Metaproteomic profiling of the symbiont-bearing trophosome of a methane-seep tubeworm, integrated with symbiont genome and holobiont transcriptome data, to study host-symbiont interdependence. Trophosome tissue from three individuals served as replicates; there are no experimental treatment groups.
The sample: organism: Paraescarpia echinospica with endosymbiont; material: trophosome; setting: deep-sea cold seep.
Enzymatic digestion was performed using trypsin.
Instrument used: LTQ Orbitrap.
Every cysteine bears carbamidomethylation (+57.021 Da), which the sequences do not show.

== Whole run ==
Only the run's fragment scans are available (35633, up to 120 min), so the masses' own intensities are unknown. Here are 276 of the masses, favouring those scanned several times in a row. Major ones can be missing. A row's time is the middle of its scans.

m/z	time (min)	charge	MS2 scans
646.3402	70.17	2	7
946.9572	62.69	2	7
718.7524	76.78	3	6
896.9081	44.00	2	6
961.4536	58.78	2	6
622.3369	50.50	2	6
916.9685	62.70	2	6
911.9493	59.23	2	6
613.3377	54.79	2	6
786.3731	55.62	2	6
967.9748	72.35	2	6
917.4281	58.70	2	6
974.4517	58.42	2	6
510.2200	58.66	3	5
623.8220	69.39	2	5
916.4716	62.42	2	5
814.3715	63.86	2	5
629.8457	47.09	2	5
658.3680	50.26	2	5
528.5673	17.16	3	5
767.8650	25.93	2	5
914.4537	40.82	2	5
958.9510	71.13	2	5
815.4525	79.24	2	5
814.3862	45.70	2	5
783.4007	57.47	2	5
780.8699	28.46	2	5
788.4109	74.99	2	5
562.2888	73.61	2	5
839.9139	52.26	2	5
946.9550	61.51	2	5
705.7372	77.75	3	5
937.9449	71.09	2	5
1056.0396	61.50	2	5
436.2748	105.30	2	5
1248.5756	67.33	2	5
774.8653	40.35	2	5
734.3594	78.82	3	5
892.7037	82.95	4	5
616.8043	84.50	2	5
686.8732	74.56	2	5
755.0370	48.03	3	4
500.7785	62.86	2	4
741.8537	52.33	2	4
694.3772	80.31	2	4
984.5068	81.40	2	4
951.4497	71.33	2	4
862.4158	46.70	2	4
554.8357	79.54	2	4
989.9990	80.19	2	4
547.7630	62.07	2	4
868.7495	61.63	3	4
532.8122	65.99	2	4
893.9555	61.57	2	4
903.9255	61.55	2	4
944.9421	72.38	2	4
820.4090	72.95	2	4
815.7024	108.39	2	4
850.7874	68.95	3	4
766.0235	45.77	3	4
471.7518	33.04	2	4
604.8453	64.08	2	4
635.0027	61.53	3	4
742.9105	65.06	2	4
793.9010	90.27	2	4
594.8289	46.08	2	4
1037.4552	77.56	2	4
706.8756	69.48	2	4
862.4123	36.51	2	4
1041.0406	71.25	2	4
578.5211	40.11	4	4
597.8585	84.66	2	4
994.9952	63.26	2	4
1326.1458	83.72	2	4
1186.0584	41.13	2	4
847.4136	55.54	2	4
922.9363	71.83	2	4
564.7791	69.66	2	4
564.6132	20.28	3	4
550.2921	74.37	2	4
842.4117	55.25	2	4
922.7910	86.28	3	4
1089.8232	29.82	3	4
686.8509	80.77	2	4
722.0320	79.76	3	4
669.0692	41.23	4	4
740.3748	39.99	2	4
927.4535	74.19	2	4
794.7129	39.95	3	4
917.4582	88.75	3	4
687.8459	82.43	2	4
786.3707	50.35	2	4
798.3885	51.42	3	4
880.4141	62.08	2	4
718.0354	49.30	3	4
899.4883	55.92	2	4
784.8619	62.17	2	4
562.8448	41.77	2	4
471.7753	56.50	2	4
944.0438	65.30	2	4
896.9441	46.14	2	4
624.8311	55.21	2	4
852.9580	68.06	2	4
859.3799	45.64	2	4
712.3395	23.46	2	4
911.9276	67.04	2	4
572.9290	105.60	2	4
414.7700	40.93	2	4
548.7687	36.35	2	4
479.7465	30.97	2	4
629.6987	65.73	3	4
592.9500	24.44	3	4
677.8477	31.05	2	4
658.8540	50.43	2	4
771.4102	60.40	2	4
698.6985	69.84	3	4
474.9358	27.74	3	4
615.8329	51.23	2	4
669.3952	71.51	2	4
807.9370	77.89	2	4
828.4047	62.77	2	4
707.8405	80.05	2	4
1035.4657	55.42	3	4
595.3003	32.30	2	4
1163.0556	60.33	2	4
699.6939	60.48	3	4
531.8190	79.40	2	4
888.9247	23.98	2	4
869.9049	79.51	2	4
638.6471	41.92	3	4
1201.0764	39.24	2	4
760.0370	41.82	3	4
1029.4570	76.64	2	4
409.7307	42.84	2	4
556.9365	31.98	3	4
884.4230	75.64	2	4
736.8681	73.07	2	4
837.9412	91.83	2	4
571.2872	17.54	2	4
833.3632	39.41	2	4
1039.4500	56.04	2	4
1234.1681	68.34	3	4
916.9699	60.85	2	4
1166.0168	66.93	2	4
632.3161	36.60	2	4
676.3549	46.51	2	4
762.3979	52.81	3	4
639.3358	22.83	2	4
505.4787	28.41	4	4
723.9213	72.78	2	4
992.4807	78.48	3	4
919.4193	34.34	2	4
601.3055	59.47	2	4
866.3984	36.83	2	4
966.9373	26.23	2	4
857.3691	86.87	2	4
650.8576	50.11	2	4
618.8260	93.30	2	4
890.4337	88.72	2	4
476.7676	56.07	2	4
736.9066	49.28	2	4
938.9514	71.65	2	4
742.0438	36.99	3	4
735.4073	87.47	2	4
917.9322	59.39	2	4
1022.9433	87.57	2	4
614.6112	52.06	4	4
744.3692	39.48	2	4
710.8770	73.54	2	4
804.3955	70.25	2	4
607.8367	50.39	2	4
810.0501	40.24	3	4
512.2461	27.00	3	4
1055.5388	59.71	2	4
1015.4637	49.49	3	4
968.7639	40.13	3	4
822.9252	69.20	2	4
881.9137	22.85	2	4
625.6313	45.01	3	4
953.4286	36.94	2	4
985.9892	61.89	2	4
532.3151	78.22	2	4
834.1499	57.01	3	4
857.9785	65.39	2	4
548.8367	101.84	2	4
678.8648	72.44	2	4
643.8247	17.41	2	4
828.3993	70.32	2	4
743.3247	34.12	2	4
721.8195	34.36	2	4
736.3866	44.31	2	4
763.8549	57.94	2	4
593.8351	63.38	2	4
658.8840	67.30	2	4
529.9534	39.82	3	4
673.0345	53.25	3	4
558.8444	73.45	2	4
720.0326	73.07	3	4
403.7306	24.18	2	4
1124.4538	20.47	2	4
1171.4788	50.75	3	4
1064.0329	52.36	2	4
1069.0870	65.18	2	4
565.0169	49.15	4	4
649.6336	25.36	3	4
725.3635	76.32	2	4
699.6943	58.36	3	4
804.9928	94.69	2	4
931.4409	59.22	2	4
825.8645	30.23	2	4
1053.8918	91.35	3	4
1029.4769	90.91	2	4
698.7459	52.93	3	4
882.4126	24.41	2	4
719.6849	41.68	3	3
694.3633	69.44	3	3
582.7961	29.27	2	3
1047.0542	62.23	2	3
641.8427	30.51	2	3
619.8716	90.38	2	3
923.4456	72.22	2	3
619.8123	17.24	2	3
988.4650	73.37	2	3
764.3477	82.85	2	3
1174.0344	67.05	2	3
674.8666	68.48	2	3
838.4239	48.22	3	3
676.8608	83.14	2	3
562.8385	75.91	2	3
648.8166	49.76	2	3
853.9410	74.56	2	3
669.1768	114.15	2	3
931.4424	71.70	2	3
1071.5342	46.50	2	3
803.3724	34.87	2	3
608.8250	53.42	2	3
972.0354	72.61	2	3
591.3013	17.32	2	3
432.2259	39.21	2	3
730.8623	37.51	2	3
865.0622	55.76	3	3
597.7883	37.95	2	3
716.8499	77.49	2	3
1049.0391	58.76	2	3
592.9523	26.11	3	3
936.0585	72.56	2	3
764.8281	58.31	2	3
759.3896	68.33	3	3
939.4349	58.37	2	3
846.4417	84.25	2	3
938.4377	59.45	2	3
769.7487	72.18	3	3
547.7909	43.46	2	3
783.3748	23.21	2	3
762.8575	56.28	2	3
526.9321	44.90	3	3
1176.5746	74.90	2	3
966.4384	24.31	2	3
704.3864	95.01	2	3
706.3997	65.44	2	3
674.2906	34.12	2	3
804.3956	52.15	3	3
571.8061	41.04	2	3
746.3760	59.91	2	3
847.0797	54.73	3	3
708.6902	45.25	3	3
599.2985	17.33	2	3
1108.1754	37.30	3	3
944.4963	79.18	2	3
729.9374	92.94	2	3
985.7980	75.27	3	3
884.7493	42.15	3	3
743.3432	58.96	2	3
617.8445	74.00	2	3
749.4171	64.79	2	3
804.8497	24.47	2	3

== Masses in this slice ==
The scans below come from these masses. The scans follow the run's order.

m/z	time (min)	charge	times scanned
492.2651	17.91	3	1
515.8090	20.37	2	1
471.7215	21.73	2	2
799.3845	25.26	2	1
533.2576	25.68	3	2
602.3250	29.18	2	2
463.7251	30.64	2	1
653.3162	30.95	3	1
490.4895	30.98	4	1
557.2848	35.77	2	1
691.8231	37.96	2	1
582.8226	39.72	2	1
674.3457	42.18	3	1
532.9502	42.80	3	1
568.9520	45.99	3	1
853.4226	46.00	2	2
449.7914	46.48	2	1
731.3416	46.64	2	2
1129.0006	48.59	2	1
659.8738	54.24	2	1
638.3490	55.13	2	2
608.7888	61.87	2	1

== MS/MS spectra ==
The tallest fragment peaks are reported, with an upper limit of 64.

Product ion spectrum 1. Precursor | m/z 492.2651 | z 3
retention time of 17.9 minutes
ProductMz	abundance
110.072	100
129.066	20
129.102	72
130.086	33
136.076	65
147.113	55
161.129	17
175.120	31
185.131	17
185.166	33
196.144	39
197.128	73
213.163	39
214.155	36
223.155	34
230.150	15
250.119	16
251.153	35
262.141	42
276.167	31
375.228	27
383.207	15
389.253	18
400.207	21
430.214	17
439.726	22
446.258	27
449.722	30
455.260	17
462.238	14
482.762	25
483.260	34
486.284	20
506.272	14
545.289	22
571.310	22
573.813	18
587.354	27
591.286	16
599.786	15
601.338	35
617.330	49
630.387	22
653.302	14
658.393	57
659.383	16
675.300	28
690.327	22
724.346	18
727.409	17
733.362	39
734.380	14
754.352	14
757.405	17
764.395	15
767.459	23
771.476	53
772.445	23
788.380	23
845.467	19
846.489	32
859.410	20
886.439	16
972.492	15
ID: QISGGQHHAIALDK
Confidence: almost certain, 99%
Alternative assignments: none
Peak assignments:
- imm. H, 110.07
- y1-H2O, 129.10
- y1, 147.11
- y12²⁺, 617.33
- y2, 262.14
- a2, 214.16
- y1-NH3, 130.09
- b9-H2O²⁺, 449.72
- y3, 375.23
- y4, 446.26
- y7, 767.46
- b7-H2O, 690.33
- y10²⁺, 545.29
- y6, 630.39
- y11²⁺, 573.81
- b10-H2O²⁺, 506.27

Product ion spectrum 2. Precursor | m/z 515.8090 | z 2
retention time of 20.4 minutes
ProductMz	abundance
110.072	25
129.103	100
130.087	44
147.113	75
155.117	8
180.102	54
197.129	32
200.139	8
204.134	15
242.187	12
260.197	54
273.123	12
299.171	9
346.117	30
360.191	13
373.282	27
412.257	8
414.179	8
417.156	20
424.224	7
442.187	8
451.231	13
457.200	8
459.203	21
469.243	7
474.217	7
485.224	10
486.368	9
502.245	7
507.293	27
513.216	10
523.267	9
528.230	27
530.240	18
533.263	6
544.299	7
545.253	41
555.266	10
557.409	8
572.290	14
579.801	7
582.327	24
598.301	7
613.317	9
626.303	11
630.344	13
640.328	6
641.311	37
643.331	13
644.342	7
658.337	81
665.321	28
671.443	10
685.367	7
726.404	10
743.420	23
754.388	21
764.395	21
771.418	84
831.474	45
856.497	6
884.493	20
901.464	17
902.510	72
ID: KACNALLLK
Confidence: almost certain, 99%
Alternative assignments: none
Peak assignments:
- y1-H2O, 129.10
- b7, 771.42
- b6, 658.34
- y1, 147.11
- y8, 902.51
- y2, 260.20
- y7, 831.47
- y1-NH3, 130.09
- b5, 545.25
- b6-NH3, 641.31
- internal-ACN, 346.12
- b5-NH3, 528.23
- precursor-NH3²⁺, 507.29
- y3, 373.28
- a7, 743.42
- b7-NH3, 754.39
- internal-CNAL, 459.20
- internal-ACNA, 417.16
- b8, 884.49
- a6, 630.34
- y2-H2O, 242.19
- y6, 671.44
- internal-NAL, 299.17
- y4, 486.37
- b2, 200.14
- internal-NALL, 412.26
- y5, 557.41
- b4, 474.22
- b6-H2O, 640.33

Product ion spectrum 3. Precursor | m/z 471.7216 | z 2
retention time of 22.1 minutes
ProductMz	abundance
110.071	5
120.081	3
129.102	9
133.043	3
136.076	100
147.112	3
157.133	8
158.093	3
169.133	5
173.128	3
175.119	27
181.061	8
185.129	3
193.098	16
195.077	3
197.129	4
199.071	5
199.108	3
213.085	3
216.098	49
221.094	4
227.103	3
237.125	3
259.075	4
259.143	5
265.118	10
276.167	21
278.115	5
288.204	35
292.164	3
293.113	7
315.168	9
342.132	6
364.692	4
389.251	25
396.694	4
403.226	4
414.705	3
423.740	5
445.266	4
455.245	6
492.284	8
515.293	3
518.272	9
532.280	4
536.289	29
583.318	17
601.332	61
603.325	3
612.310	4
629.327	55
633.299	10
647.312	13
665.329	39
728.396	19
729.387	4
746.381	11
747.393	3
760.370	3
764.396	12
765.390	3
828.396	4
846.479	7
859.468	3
ID: GGYEM[+15.9949]LTR
Confidence: almost certain, 99%
Alternative assignments: none
Peak assignments:
- imm. Y, 136.08
- y5-CH4SO, 601.33
- y5, 665.33
- y4, 536.29
- y1, 175.12
- y3, 389.25
- y2, 276.17
- y5-H2O, 647.31
- y6-CH4SO, 764.40
- y4-H2O, 518.27
- b3, 278.12
- y2-NH3, 259.14
- y6, 828.40
- y1-NH3, 158.09
- y6²⁺, 414.71

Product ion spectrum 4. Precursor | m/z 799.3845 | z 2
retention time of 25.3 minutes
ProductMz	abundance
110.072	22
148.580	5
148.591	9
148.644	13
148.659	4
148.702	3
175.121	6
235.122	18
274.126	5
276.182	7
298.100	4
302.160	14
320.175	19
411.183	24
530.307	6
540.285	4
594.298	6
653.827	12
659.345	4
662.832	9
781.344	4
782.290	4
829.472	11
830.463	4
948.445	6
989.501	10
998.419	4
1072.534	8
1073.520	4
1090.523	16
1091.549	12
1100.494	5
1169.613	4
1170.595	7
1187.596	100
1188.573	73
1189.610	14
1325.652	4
ID: LCHPTCGLEINQR
Confidence: almost certain, 99%
Alternative assignments: none
Peak assignments:
- y10, 1187.60
- b3, 411.18
- imm. H, 110.07
- internal-HP, 235.12
- y9, 1090.52
- y11-H2O²⁺, 653.83
- y7, 829.47
- y8, 989.50
- y11²⁺, 662.83
- y9-H2O, 1072.53
- y1, 175.12
- y10²⁺, 594.30
- y4, 530.31
- b2, 274.13
- y9-NH3, 1073.52
- internal-CH, 298.10
- y5, 659.35

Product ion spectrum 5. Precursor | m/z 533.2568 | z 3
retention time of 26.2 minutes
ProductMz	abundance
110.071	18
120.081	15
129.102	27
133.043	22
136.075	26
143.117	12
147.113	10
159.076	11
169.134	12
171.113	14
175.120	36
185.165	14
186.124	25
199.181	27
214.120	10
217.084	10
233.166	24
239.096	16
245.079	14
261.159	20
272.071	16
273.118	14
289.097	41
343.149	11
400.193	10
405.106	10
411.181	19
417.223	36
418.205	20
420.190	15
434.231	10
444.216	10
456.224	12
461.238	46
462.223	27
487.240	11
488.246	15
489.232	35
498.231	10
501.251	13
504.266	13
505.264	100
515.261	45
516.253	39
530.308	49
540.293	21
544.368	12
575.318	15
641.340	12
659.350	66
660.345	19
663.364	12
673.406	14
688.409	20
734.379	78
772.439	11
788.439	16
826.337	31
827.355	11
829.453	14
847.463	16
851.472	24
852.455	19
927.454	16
The same neutral mass as scan 4, at another charge. Shared peaks include scan 4's b3, y1, y4, y5 and y7.
ID: LCHPTCGLEINQR
Confidence: almost certain, 99%
Alternative assignments: none
Peak assignments:
- y5, 659.35
- y4, 530.31
- y3, 417.22
- y1, 175.12
- b7, 826.34
- imm. C(cam), 133.04
- b3, 411.18
- imm. H, 110.07
- y7, 829.45
- y5-H2O, 641.34
- y6, 772.44
- y3-NH3, 400.19

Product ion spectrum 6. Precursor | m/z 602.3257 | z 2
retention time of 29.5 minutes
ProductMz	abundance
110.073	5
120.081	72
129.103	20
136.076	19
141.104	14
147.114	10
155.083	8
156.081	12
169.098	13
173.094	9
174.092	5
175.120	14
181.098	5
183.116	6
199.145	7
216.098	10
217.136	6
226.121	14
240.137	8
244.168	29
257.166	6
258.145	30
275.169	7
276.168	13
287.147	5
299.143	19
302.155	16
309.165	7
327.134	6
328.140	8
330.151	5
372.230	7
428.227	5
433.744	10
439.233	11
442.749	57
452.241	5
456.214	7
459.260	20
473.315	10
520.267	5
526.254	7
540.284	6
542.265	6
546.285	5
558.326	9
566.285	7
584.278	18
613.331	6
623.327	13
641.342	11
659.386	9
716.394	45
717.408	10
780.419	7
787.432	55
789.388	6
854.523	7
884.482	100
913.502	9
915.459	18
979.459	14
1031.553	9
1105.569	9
ID: ATFPAGTVSGAPK
Confidence: almost certain, 99%
Alternative assignments: none
Peak assignments:
- y10, 884.48
- imm. F, 120.08
- y10²⁺, 442.75
- y9, 787.43
- y8, 716.39
- internal-GTV, 258.15
- y2, 244.17
- y5, 459.26
- y1-H2O, 129.10
- b3-H2O, 302.16
- internal-PA-CO, 141.10
- internal-PAG, 226.12
- internal-PA, 169.10
- internal-SGA, 216.10
- y1, 147.11
- y10-H2O²⁺, 433.74
- y6, 558.33
- b2, 173.09
- y7, 659.39
- y11, 1031.55
- b2-H2O, 155.08
- internal-GTV-H2O, 240.14
- y4, 372.23

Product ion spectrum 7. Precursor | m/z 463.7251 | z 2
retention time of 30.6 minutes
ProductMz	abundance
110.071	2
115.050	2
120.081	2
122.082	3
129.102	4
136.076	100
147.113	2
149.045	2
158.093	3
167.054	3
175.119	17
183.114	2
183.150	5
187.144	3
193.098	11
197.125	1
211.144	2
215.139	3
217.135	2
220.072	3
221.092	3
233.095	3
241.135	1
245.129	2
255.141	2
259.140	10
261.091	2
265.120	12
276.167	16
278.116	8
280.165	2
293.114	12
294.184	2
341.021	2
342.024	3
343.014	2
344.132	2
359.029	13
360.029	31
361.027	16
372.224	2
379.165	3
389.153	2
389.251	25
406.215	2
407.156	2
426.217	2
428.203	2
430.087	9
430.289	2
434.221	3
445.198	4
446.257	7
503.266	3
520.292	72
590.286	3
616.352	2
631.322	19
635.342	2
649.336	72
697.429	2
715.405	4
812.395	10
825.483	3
Relative to scan 3, the neutral mass is about 15.99 Da lighter. Recurring here: scan 3's b3, y1, y2 and y3. Moved by the same mass: scan 3's y4 to 520.29, y5 to 649.34, y6 to 812.40.
ID: GGYEMLTR
Confidence: almost certain, 99%
Alternative assignments: none
Peak assignments:
- imm. Y, 136.08
- y4, 520.29
- y5, 649.34
- y3, 389.25
- y5-H2O, 631.32
- y1, 175.12
- y2, 276.17
- internal-YE, 293.11
- internal-YE-CO, 265.12
- internal-GY-CO, 193.10
- y2-NH3, 259.14
- y6, 812.40
- b3, 278.12
- internal-GY, 221.09
- internal-EM-CO, 233.10
- internal-LT-CO, 187.14
- y1-NH3, 158.09
- internal-LT, 215.14
- y4-NH3, 503.27
- y3-NH3, 372.22
- internal-EM, 261.09
- b2, 115.05
- b4, 407.16

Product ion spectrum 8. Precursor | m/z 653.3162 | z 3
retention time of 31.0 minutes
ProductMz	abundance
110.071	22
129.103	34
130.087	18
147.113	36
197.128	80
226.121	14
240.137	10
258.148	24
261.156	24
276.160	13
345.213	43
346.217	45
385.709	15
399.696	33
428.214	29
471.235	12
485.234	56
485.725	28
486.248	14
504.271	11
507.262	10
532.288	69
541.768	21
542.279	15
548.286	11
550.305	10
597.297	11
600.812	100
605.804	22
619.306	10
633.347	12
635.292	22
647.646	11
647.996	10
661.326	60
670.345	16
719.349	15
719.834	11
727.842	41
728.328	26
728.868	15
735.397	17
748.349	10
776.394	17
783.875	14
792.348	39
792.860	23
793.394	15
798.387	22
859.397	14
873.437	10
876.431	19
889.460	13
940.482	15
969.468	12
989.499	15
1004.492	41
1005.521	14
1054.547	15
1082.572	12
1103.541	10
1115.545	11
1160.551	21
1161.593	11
ID: RFLDEHGNLQEDEVEK
Confidence: almost certain, 99%
Alternative assignments: none
Peak assignments:
- b4, 532.29
- b5, 661.33
- b8²⁺, 485.23
- b12²⁺, 727.84
- b13²⁺, 792.35
- y1, 147.11
- y1-H2O, 129.10
- b6²⁺, 399.70
- b7²⁺, 428.21
- y2-H2O, 258.15
- b10²⁺, 605.80
- imm. H, 110.07
- b6, 798.39
- y10, 1160.55
- b9²⁺, 541.77
- y1-NH3, 130.09
- y8, 989.50
- y4-H2O, 486.25
- y2, 276.16
- b8, 969.47
- precursor-NH3³⁺, 647.65
- b10-NH3²⁺, 597.30
- y4, 504.27
- y6, 748.35
- y9, 1103.54
- y5, 619.31

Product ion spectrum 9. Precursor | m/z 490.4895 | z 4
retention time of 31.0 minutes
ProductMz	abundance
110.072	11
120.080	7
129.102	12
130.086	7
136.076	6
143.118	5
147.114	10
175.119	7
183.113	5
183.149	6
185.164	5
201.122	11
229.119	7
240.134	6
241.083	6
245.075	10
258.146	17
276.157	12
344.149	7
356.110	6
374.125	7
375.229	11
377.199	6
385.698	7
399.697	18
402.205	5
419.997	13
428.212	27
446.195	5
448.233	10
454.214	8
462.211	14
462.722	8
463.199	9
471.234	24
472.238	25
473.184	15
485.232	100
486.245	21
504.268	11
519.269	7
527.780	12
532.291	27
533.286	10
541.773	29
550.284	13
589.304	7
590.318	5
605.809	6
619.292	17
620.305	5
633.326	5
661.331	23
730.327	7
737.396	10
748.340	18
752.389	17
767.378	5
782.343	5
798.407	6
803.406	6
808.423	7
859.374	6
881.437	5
ID: RFLDEHGNLQEDEVEK with an M+1 precursor
Confidence: almost certain, 99%
Alternative assignments: none
Peak assignments:
- b8²⁺, 485.23
- b9²⁺, 541.77
- b7²⁺, 428.21
- b4, 532.29
- b5, 661.33
- y8-H2O²⁺, 486.25
- y6, 748.34
- b6²⁺, 399.70
- y5, 619.29
- y2-H2O, 258.15
- y2, 276.16
- y1-H2O, 129.10
- imm. H, 110.07
- y3, 375.23
- y4, 504.27
- y1, 147.11
- y1-NH3, 130.09
- internal-LD, 229.12
- imm. F, 120.08
- internal-DEV, 344.15
- y6-H2O, 730.33
- b6, 798.41
- y7-NH3, 859.37
- b10²⁺, 605.81

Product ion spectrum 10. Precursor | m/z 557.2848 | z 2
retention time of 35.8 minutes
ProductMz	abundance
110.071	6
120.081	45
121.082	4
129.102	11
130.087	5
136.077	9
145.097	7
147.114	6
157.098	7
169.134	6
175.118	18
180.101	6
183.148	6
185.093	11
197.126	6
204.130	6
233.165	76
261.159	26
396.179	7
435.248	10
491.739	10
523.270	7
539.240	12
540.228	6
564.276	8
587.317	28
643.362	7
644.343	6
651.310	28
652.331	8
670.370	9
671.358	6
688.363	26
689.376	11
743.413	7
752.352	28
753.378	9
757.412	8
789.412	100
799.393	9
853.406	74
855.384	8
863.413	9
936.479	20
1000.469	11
ID: LFTTSEIM[+15.9949]R
Confidence: highly likely, 95%
Alternative assignments: none
Peak assignments:
- y7-CH4SO, 789.41
- a2, 233.17
- y7, 853.41
- imm. F, 120.08
- y6, 752.35
- y5, 651.31
- y5-CH4SO, 587.32
- b2, 261.16
- y6-CH4SO, 688.36
- y8-CH4SO, 936.48
- y1, 175.12
- y8, 1000.47
- y8-H2O²⁺, 491.74
- y4, 564.28

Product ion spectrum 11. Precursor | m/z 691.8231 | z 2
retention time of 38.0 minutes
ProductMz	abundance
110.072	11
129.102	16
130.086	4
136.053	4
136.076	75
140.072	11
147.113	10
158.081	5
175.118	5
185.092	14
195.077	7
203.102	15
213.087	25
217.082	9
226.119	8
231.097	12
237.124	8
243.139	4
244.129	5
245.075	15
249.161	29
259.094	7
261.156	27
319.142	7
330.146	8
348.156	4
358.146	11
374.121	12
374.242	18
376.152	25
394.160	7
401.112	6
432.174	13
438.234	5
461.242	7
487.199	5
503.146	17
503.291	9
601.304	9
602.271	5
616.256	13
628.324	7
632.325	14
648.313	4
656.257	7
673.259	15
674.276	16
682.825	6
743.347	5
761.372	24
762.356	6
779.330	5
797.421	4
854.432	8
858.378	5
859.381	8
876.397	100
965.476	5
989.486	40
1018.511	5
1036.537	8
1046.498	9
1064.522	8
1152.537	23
ID: ETYIDEEELNK
Confidence: almost certain, 99%
Alternative assignments: none
Peak assignments:
- y7, 876.40
- imm. Y, 136.08
- y8, 989.49
- y2, 261.16
- b3-H2O, 376.15
- b2-H2O, 213.09
- y6, 761.37
- y9, 1152.54
- y3, 374.24
- y1-H2O, 129.10
- a2, 203.10
- internal-DE, 245.08
- y5, 632.33
- b2, 231.10
- internal-DEE, 374.12
- y1, 147.11
- y4, 503.29
- internal-DE-CO, 217.08
- y7-NH3, 859.38
- internal-EE, 259.09
- b3, 394.16
- precursor-H2O²⁺, 682.83
- y2-NH3, 244.13
- y7-H2O, 858.38
- y6-H2O, 743.35
- y1-NH3, 130.09

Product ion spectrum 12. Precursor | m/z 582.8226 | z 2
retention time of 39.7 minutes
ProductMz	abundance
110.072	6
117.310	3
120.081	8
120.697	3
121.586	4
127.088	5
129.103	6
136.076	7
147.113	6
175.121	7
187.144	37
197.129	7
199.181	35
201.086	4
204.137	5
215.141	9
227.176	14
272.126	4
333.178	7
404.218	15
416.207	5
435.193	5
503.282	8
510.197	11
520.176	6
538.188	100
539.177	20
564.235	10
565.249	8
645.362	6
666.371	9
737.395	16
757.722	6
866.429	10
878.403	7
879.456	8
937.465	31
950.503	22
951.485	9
ID: not identified

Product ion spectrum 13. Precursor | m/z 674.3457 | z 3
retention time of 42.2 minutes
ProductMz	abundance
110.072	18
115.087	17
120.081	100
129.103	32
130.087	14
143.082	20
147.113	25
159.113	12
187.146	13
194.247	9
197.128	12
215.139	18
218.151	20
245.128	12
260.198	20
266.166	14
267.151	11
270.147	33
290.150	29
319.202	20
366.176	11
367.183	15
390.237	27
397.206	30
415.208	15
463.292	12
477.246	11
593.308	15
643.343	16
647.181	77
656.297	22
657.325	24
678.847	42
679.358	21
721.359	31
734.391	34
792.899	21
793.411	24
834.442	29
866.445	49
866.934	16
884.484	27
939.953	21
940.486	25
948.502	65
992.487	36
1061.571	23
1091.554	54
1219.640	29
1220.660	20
ID: AAFFVEHKVEEACIATAK
Confidence: almost certain, 99%
Alternative assignments: none
Peak assignments:
- imm. F, 120.08
- y10, 1091.55
- y15²⁺, 866.45
- y12²⁺, 678.85
- y9, 992.49
- y7, 734.39
- y1-H2O, 129.10
- y11, 1219.64
- b3, 290.15
- y4, 390.24
- y1, 147.11
- y14²⁺, 792.90
- y3, 319.20
- b2, 143.08
- y2, 218.15
- imm. H, 110.07
- a2, 115.09
- y1-NH3, 130.09
- internal-VEH, 366.18

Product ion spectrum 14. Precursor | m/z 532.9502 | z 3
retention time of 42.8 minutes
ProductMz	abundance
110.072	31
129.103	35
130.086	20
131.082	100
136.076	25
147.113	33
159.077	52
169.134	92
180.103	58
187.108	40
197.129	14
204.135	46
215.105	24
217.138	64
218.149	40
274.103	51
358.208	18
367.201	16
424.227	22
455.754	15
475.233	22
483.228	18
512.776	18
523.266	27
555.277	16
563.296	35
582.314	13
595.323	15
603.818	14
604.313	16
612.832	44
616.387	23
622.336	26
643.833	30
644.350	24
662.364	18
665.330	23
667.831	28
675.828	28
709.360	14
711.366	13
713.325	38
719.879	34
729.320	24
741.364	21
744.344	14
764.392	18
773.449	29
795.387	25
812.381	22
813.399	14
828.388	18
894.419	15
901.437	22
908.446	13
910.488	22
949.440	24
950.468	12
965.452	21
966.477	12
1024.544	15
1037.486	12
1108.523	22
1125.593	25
ID: SADVVTNHELEALAK
Confidence: highly likely, 90%
Alternative assignments: none
Peak assignments:
- a2, 131.08
- b2, 159.08
- b3, 274.10
- y11²⁺, 612.83
- y2, 218.15
- y10²⁺, 563.30
- y1-H2O, 129.10
- y13²⁺, 719.88
- y1, 147.11
- imm. H, 110.07
- y7, 773.45
- y10, 1125.59
- y8, 910.49
- y1-NH3, 130.09
- y9²⁺, 512.78
- y12²⁺, 662.36
- y11-NH3²⁺, 604.31
- b6-H2O, 555.28
- y8²⁺, 455.75
- y9, 1024.54
- y11-H2O²⁺, 603.82
- y13-NH3²⁺, 711.37

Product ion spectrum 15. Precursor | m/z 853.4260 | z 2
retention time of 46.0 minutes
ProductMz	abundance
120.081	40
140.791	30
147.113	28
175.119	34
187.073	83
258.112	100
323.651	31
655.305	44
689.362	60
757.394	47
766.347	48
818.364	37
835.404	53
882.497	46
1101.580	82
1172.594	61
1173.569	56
ID: DAAFQAGGANIHYLEK with an M+1 precursor
Confidence: highly likely, 90%
Alternative assignments: none
Peak assignments:
- b3, 258.11
- b2, 187.07
- y10, 1101.58
- y11, 1172.59
- y5, 689.36
- imm. F, 120.08
- y1, 147.11

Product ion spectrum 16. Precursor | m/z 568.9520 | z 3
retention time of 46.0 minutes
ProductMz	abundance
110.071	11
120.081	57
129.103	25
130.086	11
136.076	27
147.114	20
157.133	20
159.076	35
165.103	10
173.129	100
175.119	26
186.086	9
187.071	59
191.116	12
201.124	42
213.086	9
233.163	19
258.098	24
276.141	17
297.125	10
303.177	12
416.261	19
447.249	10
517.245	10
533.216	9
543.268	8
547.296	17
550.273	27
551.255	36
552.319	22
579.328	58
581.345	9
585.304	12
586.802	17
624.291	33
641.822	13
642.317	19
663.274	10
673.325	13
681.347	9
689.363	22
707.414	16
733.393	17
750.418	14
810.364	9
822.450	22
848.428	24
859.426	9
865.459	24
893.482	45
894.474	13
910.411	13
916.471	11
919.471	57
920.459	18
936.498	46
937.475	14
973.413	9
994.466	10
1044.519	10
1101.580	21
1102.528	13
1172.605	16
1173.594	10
ID: DAAFQAGGANIHYLEK
Confidence: more likely than not, 75%
Alternative assignments: none of these (less likely, 25%)
Peak assignments:
- b2, 187.07
- imm. F, 120.08
- a2, 159.08
- imm. Y, 136.08
- y1-H2O, 129.10
- y5, 689.36
- y10, 1101.58
- y1, 147.11
- y12-NH3²⁺, 642.32
- y11²⁺, 586.80
- y11, 1172.61
- y12-H2O²⁺, 641.82
- imm. H, 110.07
- y1-NH3, 130.09
- y7, 916.47
- internal-AGG, 186.09

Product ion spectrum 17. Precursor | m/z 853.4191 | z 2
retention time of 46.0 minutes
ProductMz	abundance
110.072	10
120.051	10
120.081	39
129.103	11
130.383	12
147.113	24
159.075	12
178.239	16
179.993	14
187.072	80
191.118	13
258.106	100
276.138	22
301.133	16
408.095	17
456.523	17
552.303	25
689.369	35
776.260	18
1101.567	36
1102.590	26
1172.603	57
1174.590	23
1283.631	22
ID: DAAFQAGGANIHYLEK with an M+1 precursor
Confidence: highly likely, 85%
Alternative assignments: DAAFQ[+0.9840]AGGANIHYLEK (less likely, 5%)
A deamidated peptide is hard to tell from a heavier isotope of the unmodified one.
Peak assignments under the best match:
- b3, 258.11
- b2, 187.07
- y11, 1172.60
- imm. F, 120.08
- y10, 1101.57
- y5, 689.37
- y4, 552.30
- y1, 147.11
- y12-NH3, 1283.63
- a2, 159.08
- y1-H2O, 129.10
- imm. H, 110.07

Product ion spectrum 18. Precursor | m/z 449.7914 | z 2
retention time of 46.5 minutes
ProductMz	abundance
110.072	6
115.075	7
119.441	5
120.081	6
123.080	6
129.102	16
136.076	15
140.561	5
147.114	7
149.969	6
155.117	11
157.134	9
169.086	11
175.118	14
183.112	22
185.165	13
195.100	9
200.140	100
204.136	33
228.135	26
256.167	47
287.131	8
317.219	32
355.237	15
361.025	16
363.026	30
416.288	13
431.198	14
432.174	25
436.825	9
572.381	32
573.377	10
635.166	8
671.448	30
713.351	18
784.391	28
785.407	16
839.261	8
ID: NLVGVVIGK
Confidence: highly likely, 95%
Alternative assignments: none
Peak assignments:
- a2, 200.14
- internal-VGV, 256.17
- y2, 204.14
- y3, 317.22
- y6, 572.38
- y7, 671.45
- b2, 228.14
- y1-H2O, 129.10
- internal-VGVV, 355.24
- y4, 416.29
- y1, 147.11

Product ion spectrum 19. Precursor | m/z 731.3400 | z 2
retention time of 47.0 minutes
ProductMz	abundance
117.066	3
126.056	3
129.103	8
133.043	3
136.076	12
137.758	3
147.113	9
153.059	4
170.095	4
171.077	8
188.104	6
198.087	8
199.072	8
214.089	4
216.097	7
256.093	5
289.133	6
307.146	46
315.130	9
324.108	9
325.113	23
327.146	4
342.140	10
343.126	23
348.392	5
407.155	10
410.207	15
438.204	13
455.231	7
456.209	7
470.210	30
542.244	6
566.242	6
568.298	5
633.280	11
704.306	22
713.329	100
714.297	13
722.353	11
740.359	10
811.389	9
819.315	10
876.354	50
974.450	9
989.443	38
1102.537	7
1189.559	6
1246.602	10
ID: QSASVLGDAYYCK
Confidence: more likely than not, 70%
Alternative assignments: none of these (less likely, 30%)
Peak assignments:
- y7, 876.35
- y2, 307.15
- y8, 989.44
- y3, 470.21
- y5, 704.31
- imm. Y, 136.08
- y4, 633.28
- b8-H2O, 740.36
- y11, 1246.60
- internal-GDAY, 407.16
- b9-H2O, 811.39
- b10-H2O, 974.45
- y1, 147.11
- b2-NH3, 199.07
- b2-H2O, 198.09
- y1-H2O, 129.10
- b2, 216.10
- b5-NH3, 456.21
- b5-H2O, 455.23
- a2, 188.10
- y2-H2O, 289.13
- b6-H2O, 568.30
- imm. C(cam), 133.04

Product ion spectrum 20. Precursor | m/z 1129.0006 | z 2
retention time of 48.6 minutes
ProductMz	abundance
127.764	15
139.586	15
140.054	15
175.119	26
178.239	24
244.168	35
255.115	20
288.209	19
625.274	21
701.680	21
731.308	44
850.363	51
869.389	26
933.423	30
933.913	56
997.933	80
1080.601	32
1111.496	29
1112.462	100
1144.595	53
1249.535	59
ID: no reliable match

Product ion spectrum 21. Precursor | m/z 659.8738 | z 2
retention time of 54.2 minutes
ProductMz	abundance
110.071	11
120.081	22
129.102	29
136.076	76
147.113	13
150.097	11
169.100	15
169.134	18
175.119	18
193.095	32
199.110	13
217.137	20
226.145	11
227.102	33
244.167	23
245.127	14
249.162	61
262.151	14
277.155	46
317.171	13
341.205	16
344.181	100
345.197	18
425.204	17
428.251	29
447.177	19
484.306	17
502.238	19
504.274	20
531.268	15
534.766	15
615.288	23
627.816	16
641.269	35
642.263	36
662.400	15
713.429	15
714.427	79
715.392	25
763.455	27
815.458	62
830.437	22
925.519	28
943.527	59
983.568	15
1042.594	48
ID: LYVQTPLIESR
Confidence: almost certain, 99%
Alternative assignments: none
Peak assignments:
- y6, 714.43
- imm. Y, 136.08
- b7, 815.46
- a2, 249.16
- y8, 943.53
- y9, 1042.59
- b2, 277.16
- y8-H2O, 925.52
- b4, 504.27
- y1, 175.12
- y2, 262.15
- y2-NH3, 245.13
- internal-TP, 199.11

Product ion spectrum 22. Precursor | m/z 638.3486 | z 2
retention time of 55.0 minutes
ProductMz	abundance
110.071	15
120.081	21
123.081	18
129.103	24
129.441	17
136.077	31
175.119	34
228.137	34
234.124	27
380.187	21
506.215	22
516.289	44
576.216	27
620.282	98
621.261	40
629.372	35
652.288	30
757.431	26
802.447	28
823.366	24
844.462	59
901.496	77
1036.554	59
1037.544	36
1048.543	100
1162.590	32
ID: INFGSQILNNR
Confidence: almost certain, 99%
Alternative assignments: none
Peak assignments:
- y9, 1048.54
- y7, 844.46
- y4, 516.29
- y5, 629.37
- y1, 175.12
- b2, 228.14
- y10, 1162.59
- y6, 757.43
- imm. F, 120.08

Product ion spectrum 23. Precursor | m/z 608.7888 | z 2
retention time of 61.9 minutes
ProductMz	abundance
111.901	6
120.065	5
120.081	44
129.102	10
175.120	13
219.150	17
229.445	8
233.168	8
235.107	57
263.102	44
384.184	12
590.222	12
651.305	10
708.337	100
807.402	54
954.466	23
ID: DFFVGYSPER
Confidence: almost certain, 99%
Alternative assignments: none
Peak assignments:
- y6, 708.34
- a2, 235.11
- y7, 807.40
- imm. F, 120.08
- b2, 263.10
- y8, 954.47
- y1, 175.12
- y3-NH3, 384.18
- y5, 651.31

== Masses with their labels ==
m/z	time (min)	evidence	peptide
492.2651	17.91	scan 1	QISGGQHHAIALDK
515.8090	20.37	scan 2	KACNALLLK
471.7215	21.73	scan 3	GGYEM[+15.9949]LTR
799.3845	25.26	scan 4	LCHPTCGLEINQR
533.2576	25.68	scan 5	LCHPTCGLEINQR
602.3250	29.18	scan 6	ATFPAGTVSGAPK
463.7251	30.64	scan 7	GGYEMLTR
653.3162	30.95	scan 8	RFLDEHGNLQEDEVEK
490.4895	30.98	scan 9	RFLDEHGNLQEDEVEK with an M+1 precursor
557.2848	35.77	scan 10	LFTTSEIM[+15.9949]R
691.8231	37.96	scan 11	ETYIDEEELNK
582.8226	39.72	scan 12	unassigned
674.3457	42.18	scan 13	AAFFVEHKVEEACIATAK
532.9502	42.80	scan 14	SADVVTNHELEALAK
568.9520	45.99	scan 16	DAAFQAGGANIHYLEK (uncertain)
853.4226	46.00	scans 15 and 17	DAAFQAGGANIHYLEK with an M+1 precursor
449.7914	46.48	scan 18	NLVGVVIGK
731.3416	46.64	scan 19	QSASVLGDAYYCK (uncertain)
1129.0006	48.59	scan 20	unassigned
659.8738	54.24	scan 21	LYVQTPLIESR
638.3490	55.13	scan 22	INFGSQILNNR
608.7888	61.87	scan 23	DFFVGYSPER